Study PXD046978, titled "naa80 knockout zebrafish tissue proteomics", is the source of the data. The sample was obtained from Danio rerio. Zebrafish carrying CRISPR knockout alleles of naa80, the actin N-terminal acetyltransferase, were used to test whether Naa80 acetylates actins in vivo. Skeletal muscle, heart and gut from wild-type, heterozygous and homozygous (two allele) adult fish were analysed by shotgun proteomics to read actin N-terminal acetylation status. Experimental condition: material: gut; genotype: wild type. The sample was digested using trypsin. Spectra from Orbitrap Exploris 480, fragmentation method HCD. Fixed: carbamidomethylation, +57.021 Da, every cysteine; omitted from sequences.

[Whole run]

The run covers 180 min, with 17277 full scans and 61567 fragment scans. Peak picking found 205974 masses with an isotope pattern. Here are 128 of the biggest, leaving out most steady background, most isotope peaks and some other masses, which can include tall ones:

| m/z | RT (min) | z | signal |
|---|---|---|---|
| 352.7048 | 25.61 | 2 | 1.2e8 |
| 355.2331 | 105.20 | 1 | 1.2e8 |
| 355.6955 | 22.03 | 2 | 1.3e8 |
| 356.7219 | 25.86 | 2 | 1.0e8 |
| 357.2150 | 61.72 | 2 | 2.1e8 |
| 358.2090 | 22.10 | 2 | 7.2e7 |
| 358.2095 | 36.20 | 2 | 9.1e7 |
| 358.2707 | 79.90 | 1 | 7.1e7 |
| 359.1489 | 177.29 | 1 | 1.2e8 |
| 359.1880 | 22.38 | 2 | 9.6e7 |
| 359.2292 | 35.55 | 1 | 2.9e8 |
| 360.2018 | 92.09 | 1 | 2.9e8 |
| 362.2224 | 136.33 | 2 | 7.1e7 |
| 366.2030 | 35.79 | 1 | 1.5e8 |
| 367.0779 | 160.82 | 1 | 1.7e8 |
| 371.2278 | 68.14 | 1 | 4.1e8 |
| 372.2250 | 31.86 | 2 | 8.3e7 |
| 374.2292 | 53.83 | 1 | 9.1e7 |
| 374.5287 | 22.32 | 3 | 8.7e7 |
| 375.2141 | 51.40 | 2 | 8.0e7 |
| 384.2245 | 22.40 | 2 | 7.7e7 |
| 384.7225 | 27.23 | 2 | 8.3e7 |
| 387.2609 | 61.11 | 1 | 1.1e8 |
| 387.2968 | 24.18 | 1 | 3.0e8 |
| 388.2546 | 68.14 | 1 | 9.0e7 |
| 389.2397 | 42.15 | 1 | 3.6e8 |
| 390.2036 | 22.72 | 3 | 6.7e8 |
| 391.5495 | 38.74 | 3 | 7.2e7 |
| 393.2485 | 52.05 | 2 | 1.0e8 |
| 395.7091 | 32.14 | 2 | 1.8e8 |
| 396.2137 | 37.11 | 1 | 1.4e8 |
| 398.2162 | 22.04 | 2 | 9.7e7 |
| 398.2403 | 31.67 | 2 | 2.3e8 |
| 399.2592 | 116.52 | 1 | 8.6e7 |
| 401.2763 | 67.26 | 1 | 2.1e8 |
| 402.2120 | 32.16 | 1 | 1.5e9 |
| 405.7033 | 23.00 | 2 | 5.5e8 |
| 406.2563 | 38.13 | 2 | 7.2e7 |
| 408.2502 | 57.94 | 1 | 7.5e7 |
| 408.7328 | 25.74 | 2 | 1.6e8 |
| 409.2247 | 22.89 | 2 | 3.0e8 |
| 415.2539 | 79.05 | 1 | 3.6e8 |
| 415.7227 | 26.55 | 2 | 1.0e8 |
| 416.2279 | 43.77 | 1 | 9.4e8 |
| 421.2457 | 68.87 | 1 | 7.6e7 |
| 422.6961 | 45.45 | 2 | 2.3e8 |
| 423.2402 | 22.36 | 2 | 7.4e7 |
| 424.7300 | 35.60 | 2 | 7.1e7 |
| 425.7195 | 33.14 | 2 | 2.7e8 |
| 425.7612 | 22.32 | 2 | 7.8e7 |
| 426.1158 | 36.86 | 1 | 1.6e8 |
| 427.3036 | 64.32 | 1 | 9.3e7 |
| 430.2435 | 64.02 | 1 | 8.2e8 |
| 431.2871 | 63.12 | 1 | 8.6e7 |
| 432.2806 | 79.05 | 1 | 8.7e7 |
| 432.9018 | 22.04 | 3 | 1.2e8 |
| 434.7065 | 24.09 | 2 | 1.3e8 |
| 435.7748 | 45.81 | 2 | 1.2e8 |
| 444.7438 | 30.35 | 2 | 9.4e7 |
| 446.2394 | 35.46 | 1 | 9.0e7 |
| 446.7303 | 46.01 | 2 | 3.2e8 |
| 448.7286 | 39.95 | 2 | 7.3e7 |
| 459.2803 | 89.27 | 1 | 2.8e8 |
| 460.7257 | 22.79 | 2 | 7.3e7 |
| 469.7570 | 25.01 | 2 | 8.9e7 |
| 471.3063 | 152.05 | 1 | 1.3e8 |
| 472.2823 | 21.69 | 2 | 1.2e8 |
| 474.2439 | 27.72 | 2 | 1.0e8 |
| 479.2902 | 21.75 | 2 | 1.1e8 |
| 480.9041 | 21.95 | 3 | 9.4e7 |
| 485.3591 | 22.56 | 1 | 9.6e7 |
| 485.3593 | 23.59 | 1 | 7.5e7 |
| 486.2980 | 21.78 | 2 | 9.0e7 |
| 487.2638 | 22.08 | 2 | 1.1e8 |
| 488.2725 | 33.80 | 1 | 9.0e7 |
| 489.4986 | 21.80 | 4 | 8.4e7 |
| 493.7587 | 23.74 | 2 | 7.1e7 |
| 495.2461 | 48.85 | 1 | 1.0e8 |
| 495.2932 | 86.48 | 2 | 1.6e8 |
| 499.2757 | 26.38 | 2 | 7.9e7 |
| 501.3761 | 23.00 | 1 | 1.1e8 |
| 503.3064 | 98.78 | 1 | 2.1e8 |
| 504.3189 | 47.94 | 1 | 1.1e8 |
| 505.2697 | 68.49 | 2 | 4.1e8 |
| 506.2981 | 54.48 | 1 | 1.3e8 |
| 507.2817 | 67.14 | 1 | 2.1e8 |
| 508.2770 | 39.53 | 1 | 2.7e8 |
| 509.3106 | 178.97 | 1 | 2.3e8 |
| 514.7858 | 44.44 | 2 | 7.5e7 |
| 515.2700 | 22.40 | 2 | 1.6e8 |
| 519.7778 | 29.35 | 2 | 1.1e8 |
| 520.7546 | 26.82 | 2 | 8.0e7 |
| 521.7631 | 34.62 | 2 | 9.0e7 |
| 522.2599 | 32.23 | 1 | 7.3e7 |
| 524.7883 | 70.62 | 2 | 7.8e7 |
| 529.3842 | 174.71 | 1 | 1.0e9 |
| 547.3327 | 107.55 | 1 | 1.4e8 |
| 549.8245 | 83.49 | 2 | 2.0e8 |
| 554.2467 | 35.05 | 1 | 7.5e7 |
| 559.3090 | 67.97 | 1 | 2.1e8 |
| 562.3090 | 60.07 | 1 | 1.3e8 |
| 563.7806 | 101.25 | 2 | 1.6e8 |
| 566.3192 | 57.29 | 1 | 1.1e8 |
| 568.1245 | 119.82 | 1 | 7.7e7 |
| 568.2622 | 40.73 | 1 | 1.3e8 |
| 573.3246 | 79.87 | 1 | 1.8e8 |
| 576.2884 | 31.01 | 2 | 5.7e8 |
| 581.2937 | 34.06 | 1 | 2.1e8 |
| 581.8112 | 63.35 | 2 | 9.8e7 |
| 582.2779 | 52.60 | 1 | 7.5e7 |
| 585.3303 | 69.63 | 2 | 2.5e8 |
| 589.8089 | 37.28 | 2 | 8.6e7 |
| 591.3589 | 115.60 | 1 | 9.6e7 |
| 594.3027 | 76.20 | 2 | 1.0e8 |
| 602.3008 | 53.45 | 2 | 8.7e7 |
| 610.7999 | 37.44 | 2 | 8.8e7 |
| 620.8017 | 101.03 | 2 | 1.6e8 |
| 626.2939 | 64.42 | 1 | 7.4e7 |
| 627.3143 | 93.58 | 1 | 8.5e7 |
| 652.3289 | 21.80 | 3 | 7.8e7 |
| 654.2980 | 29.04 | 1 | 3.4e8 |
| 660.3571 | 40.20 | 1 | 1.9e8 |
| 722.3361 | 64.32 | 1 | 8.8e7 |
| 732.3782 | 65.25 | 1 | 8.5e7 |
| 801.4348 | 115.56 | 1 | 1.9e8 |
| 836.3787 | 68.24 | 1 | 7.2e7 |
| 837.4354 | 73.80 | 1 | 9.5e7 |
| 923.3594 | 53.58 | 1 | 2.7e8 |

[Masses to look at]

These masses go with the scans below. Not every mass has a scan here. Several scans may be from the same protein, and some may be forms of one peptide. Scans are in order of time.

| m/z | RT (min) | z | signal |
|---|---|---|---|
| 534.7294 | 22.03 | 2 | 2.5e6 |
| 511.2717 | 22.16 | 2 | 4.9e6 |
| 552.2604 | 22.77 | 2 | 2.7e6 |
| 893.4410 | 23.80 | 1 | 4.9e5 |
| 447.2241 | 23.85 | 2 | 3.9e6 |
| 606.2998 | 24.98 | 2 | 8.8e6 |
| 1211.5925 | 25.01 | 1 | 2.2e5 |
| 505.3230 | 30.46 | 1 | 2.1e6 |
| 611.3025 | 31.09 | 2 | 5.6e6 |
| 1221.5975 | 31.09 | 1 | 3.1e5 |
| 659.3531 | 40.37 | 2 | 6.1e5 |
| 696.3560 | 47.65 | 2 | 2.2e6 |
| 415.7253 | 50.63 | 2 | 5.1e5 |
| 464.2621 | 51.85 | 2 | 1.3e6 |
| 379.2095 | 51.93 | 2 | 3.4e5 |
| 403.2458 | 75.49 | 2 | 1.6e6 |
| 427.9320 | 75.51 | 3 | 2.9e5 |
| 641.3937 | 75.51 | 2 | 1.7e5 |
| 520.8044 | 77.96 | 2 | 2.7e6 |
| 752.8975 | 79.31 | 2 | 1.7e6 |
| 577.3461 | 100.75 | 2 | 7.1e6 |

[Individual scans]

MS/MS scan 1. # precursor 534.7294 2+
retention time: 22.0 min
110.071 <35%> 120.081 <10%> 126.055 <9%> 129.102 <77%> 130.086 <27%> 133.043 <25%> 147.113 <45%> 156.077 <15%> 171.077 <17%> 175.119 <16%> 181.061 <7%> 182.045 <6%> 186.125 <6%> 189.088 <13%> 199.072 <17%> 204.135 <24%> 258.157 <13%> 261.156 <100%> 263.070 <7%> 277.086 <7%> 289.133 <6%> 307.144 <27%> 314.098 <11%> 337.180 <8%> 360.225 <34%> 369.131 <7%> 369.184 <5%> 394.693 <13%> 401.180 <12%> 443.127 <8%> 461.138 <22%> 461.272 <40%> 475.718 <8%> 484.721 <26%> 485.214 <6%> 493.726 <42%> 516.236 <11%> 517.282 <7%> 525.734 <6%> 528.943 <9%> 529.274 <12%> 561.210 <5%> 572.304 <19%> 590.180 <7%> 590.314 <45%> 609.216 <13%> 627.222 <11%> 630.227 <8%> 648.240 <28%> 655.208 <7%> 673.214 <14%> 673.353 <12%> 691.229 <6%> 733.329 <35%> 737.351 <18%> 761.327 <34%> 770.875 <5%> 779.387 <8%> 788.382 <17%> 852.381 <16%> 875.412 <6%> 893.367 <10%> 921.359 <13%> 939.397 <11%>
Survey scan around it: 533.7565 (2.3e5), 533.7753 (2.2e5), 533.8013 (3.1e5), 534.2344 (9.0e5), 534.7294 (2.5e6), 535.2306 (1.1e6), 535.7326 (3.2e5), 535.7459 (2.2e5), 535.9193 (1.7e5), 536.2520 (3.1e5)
Interpreted peaks:
  147.113 y1
  204.135 y2
  261.156 y3
  360.225 y4
  461.272 y5
  590.314 y6
  737.351 y7
  852.381 y8
  129.102 y1-H2O
  130.086 y1-NH3
  186.125 y2-H2O
  572.304 y6-H2O
  673.353 y7-CH4SO
  788.382 y8-CH4SO
  875.412 y9-CH4SO
  199.072 b2-H2O
  314.098 b3-H2O
  461.138 b4-H2O
  590.180 b5-H2O
  691.229 b6-H2O
  189.088 a2
  263.070 int. DM[+15.9949]
  277.086 int. M[+15.9949]E
ID: ESDM[+15.9949]ETVGGK
Reliability: secure
Next best: none
Protein: Gastrotropin (fabp6, Q6IMW5)

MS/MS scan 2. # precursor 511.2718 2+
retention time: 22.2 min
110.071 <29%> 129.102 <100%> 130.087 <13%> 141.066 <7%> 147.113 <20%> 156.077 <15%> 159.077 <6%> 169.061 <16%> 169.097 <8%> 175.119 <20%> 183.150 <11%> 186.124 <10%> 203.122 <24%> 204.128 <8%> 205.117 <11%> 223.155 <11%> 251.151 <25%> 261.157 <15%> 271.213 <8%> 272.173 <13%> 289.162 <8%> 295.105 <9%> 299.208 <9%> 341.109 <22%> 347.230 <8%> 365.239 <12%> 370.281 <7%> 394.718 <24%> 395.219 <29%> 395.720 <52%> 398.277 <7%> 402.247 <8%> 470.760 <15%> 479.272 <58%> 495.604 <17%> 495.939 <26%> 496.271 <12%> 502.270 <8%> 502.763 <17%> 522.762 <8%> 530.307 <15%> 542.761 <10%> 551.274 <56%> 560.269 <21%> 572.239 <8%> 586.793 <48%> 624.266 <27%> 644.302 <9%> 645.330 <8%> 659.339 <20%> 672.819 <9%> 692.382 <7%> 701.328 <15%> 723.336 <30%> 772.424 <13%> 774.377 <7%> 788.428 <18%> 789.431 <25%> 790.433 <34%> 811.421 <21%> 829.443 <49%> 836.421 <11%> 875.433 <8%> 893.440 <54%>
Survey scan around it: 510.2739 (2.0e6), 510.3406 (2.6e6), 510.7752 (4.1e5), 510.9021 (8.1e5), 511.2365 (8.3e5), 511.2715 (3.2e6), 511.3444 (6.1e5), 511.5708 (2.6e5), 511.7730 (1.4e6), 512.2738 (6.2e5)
Interpreted peaks:
  147.113 y1
  261.157 y3
  624.266 y6
  723.336 y7
  836.421 y8
  893.440 y9
  186.124 b2
  299.208 b3
  398.277 b4
  875.433 b9
  129.102 y1-H2O
  130.087 y1-NH3
  560.269 y6-CH4SO
  659.339 y7-CH4SO
  772.424 y8-CH4SO
  829.443 y9-CH4SO
  169.097 b2-NH3
  271.213 a3
  370.281 a4
  479.272 p-CH4SO 2+
  502.270 p-H2O 2+
  502.763 p-NH3 2+
ID: KGIVSM[+15.9949]EGGK
Reliability: secure
Next best: none
Protein: Gastrotropin (fabp6, Q6IMW5)

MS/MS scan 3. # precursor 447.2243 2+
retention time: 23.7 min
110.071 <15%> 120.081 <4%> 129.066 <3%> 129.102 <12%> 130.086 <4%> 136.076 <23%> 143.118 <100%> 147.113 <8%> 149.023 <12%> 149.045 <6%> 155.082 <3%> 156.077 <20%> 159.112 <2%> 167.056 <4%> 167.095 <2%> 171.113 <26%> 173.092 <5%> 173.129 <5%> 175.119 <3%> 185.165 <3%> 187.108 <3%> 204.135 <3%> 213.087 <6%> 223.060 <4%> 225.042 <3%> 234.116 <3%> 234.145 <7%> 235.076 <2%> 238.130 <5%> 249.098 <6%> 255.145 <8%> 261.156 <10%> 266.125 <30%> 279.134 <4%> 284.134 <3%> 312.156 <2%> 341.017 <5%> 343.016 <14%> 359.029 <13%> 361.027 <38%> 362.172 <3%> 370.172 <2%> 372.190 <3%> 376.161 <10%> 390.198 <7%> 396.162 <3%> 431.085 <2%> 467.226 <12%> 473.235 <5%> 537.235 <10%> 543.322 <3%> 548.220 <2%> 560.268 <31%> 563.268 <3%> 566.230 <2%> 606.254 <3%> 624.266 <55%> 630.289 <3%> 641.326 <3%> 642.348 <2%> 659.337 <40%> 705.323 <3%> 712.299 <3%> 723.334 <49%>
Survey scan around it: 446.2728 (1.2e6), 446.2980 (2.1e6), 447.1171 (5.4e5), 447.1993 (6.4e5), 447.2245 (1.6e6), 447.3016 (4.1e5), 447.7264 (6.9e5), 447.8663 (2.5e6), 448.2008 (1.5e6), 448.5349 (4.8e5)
Compared with scan 2, this peptide measures about 128.09 Da lighter. Recurring here: that scan's y1, y3, y6 and y7. Moved by the same mass: scan 2's b3 to 171.113 (b2 here).
Interpreted peaks:
  147.113 y1
  204.135 y2
  261.156 y3
  390.198 y4
  537.235 y5
  624.266 y6
  723.334 y7
  362.172 y7 2+
  171.113 b2
  129.102 y1-H2O
  130.086 y1-NH3
  187.108 y2-NH3
  372.190 y4-H2O
  473.235 y5-CH4SO
  560.268 y6-CH4SO
  606.254 y6-H2O
  659.337 y7-CH4SO
  705.323 y7-H2O
  143.118 a2
  235.076 int. SM[+15.9949]
ID: GIVSM[+15.9949]EGGK
Reliability: secure
Next best: none
Protein: Gastrotropin (fabp6, Q6IMW5)

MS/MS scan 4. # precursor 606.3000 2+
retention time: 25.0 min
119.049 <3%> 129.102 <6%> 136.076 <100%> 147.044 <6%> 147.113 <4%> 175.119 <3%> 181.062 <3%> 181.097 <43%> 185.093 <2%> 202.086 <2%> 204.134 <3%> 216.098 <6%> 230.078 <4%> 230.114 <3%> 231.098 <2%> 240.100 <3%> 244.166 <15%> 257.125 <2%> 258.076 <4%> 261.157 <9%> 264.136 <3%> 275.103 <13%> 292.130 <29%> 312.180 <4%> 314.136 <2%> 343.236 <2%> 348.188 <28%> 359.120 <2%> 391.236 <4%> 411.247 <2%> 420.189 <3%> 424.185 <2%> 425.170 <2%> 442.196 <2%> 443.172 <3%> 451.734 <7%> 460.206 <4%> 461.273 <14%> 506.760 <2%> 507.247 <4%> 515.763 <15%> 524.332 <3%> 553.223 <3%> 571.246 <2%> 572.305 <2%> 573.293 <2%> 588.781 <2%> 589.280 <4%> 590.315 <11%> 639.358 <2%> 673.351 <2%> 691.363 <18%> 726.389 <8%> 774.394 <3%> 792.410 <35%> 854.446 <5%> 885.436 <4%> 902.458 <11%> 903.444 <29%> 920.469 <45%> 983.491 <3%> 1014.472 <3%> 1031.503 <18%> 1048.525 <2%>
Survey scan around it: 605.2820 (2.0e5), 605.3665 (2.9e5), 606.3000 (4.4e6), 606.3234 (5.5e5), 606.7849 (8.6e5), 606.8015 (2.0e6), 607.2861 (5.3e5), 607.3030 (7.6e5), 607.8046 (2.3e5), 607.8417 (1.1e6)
Interpreted peaks:
  147.113 y1
  204.134 y2
  261.157 y3
  348.188 y4
  461.273 y5
  590.315 y6
  691.363 y7
  792.410 y8
  920.469 y9
  1048.525 y10
  292.130 b2
  420.189 b3
  129.102 y1-H2O
  572.305 y6-H2O
  573.293 y6-NH3
  673.351 y7-H2O
  774.394 y8-H2O
  902.458 y9-H2O
  903.444 y9-NH3
  451.734 y9-H2O 2+
  1031.503 y10-NH3
  515.763 y10-H2O 2+
  275.103 b2-NH3
  264.136 a2
  230.114 int. QT
  231.098 int. TE
  257.125 int. QQ
  460.206 int. QTTE
  136.076 Imm-Y
ID: YQQTTEISGGK
Reliability: secure
Next best: none
Protein: Gastrotropin (fabp6, Q6IMW5)

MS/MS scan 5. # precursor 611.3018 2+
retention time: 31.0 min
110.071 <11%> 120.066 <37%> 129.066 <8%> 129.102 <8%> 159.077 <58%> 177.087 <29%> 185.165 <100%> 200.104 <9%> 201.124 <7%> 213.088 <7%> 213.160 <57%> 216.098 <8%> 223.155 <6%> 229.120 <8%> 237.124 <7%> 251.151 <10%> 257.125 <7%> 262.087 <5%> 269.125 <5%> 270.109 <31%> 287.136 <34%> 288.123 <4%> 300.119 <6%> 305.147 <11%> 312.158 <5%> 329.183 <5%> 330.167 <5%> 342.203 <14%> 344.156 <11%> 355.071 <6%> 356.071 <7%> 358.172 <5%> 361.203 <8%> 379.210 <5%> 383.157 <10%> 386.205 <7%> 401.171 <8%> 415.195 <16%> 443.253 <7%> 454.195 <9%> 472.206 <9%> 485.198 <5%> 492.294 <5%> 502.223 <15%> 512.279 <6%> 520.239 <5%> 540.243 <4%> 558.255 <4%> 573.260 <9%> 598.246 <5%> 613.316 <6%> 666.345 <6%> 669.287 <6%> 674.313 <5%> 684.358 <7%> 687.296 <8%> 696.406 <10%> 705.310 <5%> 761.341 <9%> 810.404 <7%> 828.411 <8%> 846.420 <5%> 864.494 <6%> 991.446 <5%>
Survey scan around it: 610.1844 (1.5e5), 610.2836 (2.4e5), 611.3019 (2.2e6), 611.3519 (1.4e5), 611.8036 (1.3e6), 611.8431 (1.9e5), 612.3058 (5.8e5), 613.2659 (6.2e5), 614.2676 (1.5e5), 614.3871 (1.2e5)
Interpreted peaks:
  120.066 y1
  177.087 y2
  305.147 y3
  520.239 y6
  213.160 b2
  342.203 b3
  443.253 b4
  846.420 b9
  159.077 y2-H2O
  287.136 y3-H2O
  288.123 y3-NH3
  358.172 y4-H2O
  415.195 y5-H2O
  502.223 y6-H2O
  573.260 y7-H2O
  674.313 y8-H2O
  761.341 y9-H2O
  613.316 b6-H2O
  684.358 b7-H2O
  828.411 b9-H2O
  185.165 a2
  129.066 int. GA
  200.104 int. AQ
  201.124 int. VE-CO
  216.098 int. ASG
  229.120 int. VE
  257.125 int. GAQ
  312.158 int. VET-H2O
  330.167 int. VET
  344.156 int. SGAQ
ID: LVETSTASGAQGT
Reliability: secure
Next best: none
Protein: Gastrotropin (fabp6, Q6IMW5)

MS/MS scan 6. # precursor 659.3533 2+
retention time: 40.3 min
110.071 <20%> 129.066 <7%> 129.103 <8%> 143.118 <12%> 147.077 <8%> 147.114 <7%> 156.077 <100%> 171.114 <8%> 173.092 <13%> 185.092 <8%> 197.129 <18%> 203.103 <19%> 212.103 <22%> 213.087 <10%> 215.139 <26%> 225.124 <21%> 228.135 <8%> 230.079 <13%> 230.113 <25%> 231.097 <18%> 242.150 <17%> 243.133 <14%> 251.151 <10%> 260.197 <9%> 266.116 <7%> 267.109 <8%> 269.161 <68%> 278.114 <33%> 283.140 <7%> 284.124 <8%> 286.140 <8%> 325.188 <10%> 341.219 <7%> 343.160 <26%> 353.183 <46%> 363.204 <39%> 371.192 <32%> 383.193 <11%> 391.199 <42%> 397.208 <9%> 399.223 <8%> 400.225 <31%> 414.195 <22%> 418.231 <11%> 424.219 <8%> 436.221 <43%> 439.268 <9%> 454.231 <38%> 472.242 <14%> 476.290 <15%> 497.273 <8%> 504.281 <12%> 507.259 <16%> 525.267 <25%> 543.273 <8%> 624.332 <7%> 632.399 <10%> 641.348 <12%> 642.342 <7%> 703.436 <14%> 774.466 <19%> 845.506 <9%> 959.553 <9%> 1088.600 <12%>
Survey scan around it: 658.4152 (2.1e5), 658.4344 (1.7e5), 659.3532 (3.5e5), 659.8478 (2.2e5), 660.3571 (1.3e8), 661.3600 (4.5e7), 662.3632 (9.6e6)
Interpreted peaks: no ion series assigned
ID: unidentified

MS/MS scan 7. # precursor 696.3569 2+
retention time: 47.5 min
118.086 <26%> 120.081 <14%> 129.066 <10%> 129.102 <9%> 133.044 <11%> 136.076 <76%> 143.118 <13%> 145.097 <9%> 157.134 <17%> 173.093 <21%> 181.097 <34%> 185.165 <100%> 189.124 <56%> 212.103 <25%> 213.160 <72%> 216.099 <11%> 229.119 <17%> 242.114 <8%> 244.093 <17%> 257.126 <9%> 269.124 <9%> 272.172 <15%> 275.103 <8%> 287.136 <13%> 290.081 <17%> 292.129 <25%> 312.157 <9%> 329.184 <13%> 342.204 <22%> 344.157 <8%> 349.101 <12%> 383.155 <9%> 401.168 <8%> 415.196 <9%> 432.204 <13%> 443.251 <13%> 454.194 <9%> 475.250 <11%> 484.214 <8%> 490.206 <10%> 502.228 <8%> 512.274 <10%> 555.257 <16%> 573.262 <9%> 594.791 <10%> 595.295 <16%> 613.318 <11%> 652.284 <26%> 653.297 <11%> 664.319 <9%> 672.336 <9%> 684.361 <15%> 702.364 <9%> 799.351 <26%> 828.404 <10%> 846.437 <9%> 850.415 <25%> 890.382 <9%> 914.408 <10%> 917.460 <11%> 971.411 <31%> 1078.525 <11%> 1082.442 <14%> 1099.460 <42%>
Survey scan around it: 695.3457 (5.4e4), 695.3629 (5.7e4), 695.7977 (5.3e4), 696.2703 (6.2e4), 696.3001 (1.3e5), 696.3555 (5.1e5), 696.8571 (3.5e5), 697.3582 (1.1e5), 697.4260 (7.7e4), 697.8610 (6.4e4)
Relative to scan 5, this peptide measures about 170.11 Da heavier. Shared peaks include that scan's b2, b3 and b4. Shifted by that mass: scan 5's y3 to 475.250 (y5 here).
Interpreted peaks:
  118.086 y1
  189.124 y2
  475.250 y5
  213.160 b2
  342.204 b3
  443.251 b4
  702.364 b7
  917.460 b10
  329.184 y4-H2O
  672.336 y8-H2O
  512.274 b5-H2O
  613.318 b6-H2O
  684.361 b7-H2O
  828.404 b9-H2O
  185.165 a2
  216.099 int. ASG
  257.126 int. GAQ
  269.124 int. QGT-H2O
  287.136 int. QGT
  344.157 int. SGAQ
ID: LVETSTASGAQGTAV
Reliability: secure
Next best: none
Protein: Gastrotropin (fabp6, Q6IMW5)

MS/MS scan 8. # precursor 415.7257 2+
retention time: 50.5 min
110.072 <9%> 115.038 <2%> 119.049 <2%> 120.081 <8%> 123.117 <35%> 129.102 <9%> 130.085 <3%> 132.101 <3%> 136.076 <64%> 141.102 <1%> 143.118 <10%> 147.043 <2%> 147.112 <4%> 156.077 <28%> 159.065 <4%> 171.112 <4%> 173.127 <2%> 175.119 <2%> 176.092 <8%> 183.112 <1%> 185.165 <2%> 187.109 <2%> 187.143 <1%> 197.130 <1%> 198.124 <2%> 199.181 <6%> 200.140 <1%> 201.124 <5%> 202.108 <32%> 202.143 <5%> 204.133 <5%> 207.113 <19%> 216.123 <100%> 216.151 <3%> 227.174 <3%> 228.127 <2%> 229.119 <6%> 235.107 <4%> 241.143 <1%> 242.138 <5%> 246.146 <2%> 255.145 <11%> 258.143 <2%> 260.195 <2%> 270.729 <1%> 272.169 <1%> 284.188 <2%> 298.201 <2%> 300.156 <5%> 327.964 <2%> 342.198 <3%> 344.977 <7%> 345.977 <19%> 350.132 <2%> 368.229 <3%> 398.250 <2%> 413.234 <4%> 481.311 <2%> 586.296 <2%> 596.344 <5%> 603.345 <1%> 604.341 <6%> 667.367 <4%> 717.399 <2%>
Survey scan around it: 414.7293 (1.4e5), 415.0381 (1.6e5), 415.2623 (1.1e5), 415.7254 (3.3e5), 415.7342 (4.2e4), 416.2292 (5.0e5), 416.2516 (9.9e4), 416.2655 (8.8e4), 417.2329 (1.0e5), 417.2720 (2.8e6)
Interpreted peaks:
  156.077 y1
  255.145 y2
  368.229 y3
  481.311 y4
  596.344 y5
  667.367 y6
  235.107 b2
  350.132 b3
  207.113 a2
  300.156 int. ADI
  110.072 Imm-H
  136.076 Imm-Y
ID: YADIIVH
Reliability: secure
Next best: none
Protein: Exosome complex exonuclease RRP44 (dis3, A0A8M9Q0K2)

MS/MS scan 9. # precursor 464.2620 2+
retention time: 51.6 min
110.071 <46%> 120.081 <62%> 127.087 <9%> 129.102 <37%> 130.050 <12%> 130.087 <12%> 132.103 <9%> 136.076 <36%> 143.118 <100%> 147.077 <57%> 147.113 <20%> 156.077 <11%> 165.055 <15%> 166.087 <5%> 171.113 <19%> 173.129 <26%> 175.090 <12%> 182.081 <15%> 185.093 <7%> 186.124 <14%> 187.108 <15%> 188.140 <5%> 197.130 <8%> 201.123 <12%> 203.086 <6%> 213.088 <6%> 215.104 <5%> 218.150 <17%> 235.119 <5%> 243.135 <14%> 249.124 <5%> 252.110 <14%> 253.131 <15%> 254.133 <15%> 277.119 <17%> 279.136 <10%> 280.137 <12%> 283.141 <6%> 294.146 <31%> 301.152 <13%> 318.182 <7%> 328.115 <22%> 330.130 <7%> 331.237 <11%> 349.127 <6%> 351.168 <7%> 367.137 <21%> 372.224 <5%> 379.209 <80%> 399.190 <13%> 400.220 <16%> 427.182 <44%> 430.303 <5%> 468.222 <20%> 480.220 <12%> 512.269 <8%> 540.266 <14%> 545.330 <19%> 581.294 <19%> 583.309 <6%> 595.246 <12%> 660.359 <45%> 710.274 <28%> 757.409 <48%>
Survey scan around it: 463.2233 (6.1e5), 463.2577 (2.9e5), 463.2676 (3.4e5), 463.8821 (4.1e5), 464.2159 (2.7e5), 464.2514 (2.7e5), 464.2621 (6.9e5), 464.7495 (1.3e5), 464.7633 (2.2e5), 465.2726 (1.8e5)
Interpreted peaks:
  147.113 y1
  218.150 y2
  331.237 y3
  430.303 y4
  545.330 y5
  660.359 y6
  757.409 y7
  379.209 y7 2+
  171.113 b2
  129.102 y1-H2O
  130.087 y1-NH3
  201.123 y2-NH3
  143.118 a2
  328.115 int. PDD
  330.130 int. DDV
  427.182 int. PDDV
  540.266 int. PDDVI
ID: GIPDDVIAK
Reliability: secure
Next best: none
Protein: Gastrotropin (fabp6, Q6IMW5)

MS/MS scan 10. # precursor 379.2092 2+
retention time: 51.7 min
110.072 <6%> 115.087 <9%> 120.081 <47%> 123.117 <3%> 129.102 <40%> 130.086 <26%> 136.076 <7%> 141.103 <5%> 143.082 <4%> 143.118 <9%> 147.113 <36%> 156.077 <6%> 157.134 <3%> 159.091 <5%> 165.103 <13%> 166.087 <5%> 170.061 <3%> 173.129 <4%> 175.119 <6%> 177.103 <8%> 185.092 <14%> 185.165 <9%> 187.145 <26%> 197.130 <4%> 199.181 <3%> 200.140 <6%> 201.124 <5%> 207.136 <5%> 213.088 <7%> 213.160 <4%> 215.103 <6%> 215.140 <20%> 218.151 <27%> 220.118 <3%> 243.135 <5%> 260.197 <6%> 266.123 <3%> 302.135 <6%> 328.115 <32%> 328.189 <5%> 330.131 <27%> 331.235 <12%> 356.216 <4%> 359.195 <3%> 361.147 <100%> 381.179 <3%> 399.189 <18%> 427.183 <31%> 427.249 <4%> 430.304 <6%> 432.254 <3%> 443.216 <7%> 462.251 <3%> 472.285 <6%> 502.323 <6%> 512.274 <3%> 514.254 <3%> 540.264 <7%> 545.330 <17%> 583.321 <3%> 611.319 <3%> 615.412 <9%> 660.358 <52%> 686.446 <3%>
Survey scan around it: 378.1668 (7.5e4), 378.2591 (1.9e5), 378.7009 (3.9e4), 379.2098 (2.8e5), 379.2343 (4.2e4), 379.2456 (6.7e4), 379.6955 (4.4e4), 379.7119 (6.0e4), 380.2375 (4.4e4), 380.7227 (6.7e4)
Relative to scan 9, the neutral mass is about 170.11 Da lighter. Recurring here: scan 9's y1, y2, y3, y4, y5 and y6.
Interpreted peaks:
  147.113 y1
  218.151 y2
  331.235 y3
  430.304 y4
  545.330 y5
  660.358 y6
  213.088 b2
  328.115 b3
  427.183 b4
  540.264 b5
  129.102 y1-H2O
  130.086 y1-NH3
  200.140 y2-H2O
  201.124 y2-NH3
  185.092 a2
  399.189 a4
  512.274 a5
  328.189 int. DVI
  330.131 int. DDV
  443.216 int. DDVI
ID: PDDVIAK
Reliability: secure
Next best: none
Protein: Gastrotropin (fabp6, Q6IMW5)

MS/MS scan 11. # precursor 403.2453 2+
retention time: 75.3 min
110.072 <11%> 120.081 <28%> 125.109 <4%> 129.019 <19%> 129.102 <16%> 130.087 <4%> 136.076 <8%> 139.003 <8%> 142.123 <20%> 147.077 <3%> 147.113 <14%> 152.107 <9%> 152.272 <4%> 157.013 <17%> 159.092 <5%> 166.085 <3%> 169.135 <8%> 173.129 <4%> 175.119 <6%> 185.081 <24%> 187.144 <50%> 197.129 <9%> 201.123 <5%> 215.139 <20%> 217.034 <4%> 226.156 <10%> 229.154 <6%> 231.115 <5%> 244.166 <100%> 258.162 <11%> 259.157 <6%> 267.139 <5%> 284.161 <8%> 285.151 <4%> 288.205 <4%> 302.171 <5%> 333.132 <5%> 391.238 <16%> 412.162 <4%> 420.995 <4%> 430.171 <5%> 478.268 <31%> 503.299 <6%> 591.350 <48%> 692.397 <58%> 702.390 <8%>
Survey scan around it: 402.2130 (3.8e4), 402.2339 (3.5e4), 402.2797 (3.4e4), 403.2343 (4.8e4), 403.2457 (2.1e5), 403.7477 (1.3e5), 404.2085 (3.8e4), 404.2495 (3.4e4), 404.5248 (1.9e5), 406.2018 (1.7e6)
Interpreted peaks:
  147.113 y1
  244.166 y2
  391.238 y3
  478.268 y4
  591.350 y5
  692.397 y6
  215.139 b2
  129.102 y1-H2O
  130.087 y1-NH3
  226.156 y2-H2O
  197.129 b2-H2O
  187.144 a2
  173.129 int. IS-CO
  201.123 int. IS
  284.161 int. TIS-H2O
  302.171 int. TIS
  120.081 Imm-F
ID: LTISFPK
Reliability: probable
Next best: none
Protein: Gastrotropin (fabp6, Q6IMW5)

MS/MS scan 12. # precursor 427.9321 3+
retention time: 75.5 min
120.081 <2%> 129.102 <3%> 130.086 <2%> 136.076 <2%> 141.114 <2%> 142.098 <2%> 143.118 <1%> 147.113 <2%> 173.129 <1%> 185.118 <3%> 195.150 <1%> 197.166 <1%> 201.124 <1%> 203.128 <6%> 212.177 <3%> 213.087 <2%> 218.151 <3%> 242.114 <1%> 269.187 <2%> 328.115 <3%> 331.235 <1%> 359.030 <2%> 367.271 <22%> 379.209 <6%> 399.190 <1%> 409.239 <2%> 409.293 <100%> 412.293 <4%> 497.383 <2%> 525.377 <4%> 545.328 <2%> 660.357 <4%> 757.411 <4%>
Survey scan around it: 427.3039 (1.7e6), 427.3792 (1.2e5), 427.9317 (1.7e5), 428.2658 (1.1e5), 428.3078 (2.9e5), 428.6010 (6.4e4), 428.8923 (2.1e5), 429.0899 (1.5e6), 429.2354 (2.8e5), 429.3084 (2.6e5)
Compared with scan 9, the neutral mass is about 354.27 Da heavier. Shared peaks include that scan's y1, y2, y3, y5, y6, y7 and y7 2+. Moved by the same mass: that scan's b2 to 525.377 (b5 here).
Interpreted peaks:
  147.113 y1
  218.151 y2
  331.235 y3
  545.328 y5
  660.357 y6
  757.411 y7
  379.209 y7 2+
  412.293 b4
  525.377 b5
  129.102 y1-H2O
  130.086 y1-NH3
  201.124 y2-NH3
  497.383 a5
ID: KLIGIPDDVIAK
Reliability: secure
Next best: none
Protein: Gastrotropin (fabp6, Q6IMW5)

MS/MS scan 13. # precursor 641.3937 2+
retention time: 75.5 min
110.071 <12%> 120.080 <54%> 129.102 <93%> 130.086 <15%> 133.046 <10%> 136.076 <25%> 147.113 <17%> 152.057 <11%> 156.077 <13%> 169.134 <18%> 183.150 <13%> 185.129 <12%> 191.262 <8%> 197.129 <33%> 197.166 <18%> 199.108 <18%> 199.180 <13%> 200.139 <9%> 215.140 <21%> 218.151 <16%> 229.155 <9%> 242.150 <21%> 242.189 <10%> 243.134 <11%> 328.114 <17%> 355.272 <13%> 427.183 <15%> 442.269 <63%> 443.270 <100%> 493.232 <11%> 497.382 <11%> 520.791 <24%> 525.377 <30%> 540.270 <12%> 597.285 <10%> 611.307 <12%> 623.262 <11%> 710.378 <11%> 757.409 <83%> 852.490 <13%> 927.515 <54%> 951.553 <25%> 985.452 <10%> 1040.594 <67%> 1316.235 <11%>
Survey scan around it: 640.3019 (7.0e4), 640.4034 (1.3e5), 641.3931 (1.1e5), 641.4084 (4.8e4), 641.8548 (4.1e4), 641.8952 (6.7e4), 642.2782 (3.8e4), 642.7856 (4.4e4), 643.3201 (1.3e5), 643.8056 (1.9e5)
Same neutral mass as scan 12, in a different charge state and at about the same time. Shared peaks include that scan's b5, y1, y2 and y7.
Interpreted peaks:
  147.113 y1
  218.151 y2
  757.409 y7
  927.515 y9
  1040.594 y10
  242.189 b2
  355.272 b3
  525.377 b5
  852.490 b8
  951.553 b9
  129.102 y1-H2O
  130.086 y1-NH3
  200.139 y2-H2O
  497.382 a5
  328.114 int. PDD
  427.183 int. PDDV
  540.270 int. PDDVI
  611.307 int. PDDVIA
ID: KLIGIPDDVIAK
Reliability: secure
Next best: none
Protein: Gastrotropin (fabp6, Q6IMW5)

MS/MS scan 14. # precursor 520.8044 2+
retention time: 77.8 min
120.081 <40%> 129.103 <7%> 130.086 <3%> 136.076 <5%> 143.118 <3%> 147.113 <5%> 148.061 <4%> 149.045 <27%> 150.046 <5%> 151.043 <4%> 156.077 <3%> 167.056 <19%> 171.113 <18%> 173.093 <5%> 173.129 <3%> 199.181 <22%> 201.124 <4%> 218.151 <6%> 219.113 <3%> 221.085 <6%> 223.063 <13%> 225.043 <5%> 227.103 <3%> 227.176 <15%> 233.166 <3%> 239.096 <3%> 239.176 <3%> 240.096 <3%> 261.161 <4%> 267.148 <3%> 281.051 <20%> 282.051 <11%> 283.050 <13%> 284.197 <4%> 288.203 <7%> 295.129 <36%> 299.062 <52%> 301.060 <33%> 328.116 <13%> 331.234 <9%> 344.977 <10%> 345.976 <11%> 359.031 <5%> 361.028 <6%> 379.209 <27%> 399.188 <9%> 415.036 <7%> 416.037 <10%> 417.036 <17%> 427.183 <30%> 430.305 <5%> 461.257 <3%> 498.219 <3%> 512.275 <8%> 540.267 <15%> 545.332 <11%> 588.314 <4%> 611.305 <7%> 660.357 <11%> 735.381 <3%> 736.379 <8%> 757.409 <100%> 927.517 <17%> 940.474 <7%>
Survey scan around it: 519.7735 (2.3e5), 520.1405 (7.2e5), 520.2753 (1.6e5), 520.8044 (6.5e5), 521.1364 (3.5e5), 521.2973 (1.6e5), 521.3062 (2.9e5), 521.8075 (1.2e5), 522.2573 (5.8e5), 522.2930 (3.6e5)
Relative to scan 9, this peptide measures about 113.08 Da heavier. Shared peaks include that scan's y1, y2, y3, y4, y5, y6, y7 and y7 2+. Shifted by that mass: that scan's b2 to 284.197 (b3 here).
Interpreted peaks:
  147.113 y1
  218.151 y2
  331.234 y3
  430.305 y4
  545.332 y5
  660.357 y6
  757.409 y7
  379.209 y7 2+
  927.517 y9
  171.113 b2
  284.197 b3
  611.305 b6
  129.103 y1-H2O
  130.086 y1-NH3
  201.124 y2-NH3
  143.118 a2
  328.116 int. PDD
  427.183 int. PDDV
  540.267 int. PDDVI
ID: IGIPDDVIAK
Reliability: secure
Next best: none
Protein: Gastrotropin (fabp6, Q6IMW5)

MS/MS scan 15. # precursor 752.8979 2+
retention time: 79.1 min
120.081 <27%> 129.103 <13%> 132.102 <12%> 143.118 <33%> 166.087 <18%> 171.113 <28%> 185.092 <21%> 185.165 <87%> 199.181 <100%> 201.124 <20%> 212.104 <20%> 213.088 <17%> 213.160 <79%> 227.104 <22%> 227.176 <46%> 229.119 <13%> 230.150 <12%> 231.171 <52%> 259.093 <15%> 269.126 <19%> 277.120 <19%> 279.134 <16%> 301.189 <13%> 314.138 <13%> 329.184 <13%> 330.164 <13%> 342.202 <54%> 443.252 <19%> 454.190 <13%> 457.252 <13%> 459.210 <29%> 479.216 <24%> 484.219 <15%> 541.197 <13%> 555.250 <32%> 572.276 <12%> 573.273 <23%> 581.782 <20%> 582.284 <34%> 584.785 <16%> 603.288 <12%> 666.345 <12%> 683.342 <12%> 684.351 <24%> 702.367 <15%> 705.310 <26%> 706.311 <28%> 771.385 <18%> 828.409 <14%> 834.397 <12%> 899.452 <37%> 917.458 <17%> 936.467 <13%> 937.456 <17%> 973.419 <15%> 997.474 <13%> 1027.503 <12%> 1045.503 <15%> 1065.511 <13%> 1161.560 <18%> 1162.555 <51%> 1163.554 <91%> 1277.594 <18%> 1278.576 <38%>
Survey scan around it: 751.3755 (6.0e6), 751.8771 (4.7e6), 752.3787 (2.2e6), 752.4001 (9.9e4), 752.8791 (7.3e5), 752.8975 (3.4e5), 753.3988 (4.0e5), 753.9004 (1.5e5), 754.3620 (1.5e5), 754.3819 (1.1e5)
Relative to scan 7, the neutral mass is about 113.08 Da heavier. Shared peaks include scan 7's b2, b3, b4, b7 and b10. Shifted by that mass: scan 7's y1 to 231.171 (y2 here).
Interpreted peaks:
  132.102 y1
  231.171 y2
  213.160 b2
  342.202 b3
  443.252 b4
  702.367 b7
  917.458 b10
  684.351 b7-H2O
  771.385 b8-H2O
  828.409 b9-H2O
  899.452 b10-H2O
  1027.503 b11-H2O
  185.165 a2
  329.184 int. GTAV
  330.164 int. VET
ID: LVETSTASGAQGTAVL
Reliability: secure
Next best: none
Protein: Gastrotropin (fabp6, Q6IMW5)

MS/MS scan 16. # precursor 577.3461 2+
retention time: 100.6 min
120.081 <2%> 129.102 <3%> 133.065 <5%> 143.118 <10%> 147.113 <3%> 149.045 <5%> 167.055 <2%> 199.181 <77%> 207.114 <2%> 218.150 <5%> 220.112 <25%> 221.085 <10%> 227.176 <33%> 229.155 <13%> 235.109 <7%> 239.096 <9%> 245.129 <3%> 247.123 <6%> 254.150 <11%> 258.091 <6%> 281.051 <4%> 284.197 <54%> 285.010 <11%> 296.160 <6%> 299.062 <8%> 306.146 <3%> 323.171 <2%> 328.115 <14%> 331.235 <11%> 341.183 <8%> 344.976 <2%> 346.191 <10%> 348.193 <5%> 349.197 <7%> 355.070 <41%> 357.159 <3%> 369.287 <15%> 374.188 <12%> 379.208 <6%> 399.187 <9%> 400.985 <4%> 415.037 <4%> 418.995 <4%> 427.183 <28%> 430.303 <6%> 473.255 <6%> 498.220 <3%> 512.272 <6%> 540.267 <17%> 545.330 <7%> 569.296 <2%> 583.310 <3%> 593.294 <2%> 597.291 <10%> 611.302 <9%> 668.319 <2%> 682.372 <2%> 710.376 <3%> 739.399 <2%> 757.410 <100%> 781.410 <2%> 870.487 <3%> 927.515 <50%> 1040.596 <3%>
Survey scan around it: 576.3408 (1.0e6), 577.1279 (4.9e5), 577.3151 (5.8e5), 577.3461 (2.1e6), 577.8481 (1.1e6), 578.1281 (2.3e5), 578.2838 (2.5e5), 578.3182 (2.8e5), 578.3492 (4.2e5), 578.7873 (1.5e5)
Compared with scan 14, this peptide measures about 113.08 Da heavier. Recurring here: scan 14's y1, y2, y3, y4, y5, y7, y7 2+ and y9. Shifted by that mass: scan 14's b2 to 284.197 (b3 here).
Interpreted peaks:
  147.113 y1
  218.150 y2
  331.235 y3
  430.303 y4
  545.330 y5
  757.410 y7
  379.208 y7 2+
  870.487 y8
  927.515 y9
  1040.596 y10
  227.176 b2
  284.197 b3
  129.102 y1-H2O
  739.399 y7-H2O
  199.181 a2
  328.115 int. PDD
  427.183 int. PDDV
  540.267 int. PDDVI
  611.302 int. PDDVIA
ID: LIGIPDDVIAK
Reliability: secure
Next best: none
Protein: Gastrotropin (fabp6, Q6IMW5)

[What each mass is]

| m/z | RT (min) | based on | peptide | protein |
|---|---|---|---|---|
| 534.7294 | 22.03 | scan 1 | ESDM[+15.9949]ETVGGK | fabp6 |
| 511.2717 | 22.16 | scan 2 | KGIVSM[+15.9949]EGGK | fabp6 |
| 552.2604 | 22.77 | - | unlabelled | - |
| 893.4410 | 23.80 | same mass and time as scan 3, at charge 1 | GIVSM[+15.9949]EGGK | fabp6 |
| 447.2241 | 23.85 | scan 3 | GIVSM[+15.9949]EGGK | fabp6 |
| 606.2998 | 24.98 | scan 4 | YQQTTEISGGK | fabp6 |
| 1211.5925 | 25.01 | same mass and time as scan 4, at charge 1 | YQQTTEISGGK | fabp6 |
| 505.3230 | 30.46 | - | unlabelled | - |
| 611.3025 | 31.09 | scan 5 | LVETSTASGAQGT | fabp6 |
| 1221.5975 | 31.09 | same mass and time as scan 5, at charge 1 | LVETSTASGAQGT | fabp6 |
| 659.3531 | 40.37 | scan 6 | unlabelled | - |
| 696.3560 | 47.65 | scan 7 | LVETSTASGAQGTAV | fabp6 |
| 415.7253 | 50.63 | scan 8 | YADIIVH | dis3 |
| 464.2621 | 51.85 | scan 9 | GIPDDVIAK | fabp6 |
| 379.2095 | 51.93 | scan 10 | PDDVIAK | fabp6 |
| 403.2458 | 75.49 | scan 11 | LTISFPK | fabp6 |
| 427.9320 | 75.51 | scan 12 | KLIGIPDDVIAK | fabp6 |
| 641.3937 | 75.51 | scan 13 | KLIGIPDDVIAK | fabp6 |
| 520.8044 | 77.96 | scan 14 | IGIPDDVIAK | fabp6 |
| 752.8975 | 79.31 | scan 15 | LVETSTASGAQGTAVL | fabp6 |
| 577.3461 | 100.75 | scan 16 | LIGIPDDVIAK | fabp6 |

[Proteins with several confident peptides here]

- Scans 1, 2, 3, 4, 5, 7, 9, 10, 11, 12, 13, 14, 15 and 16: 13 peptides of Gastrotropin (fabp6, Q6IMW5). These scans cover residues 20-31, 69-78 and 81-124 of its 131 residues.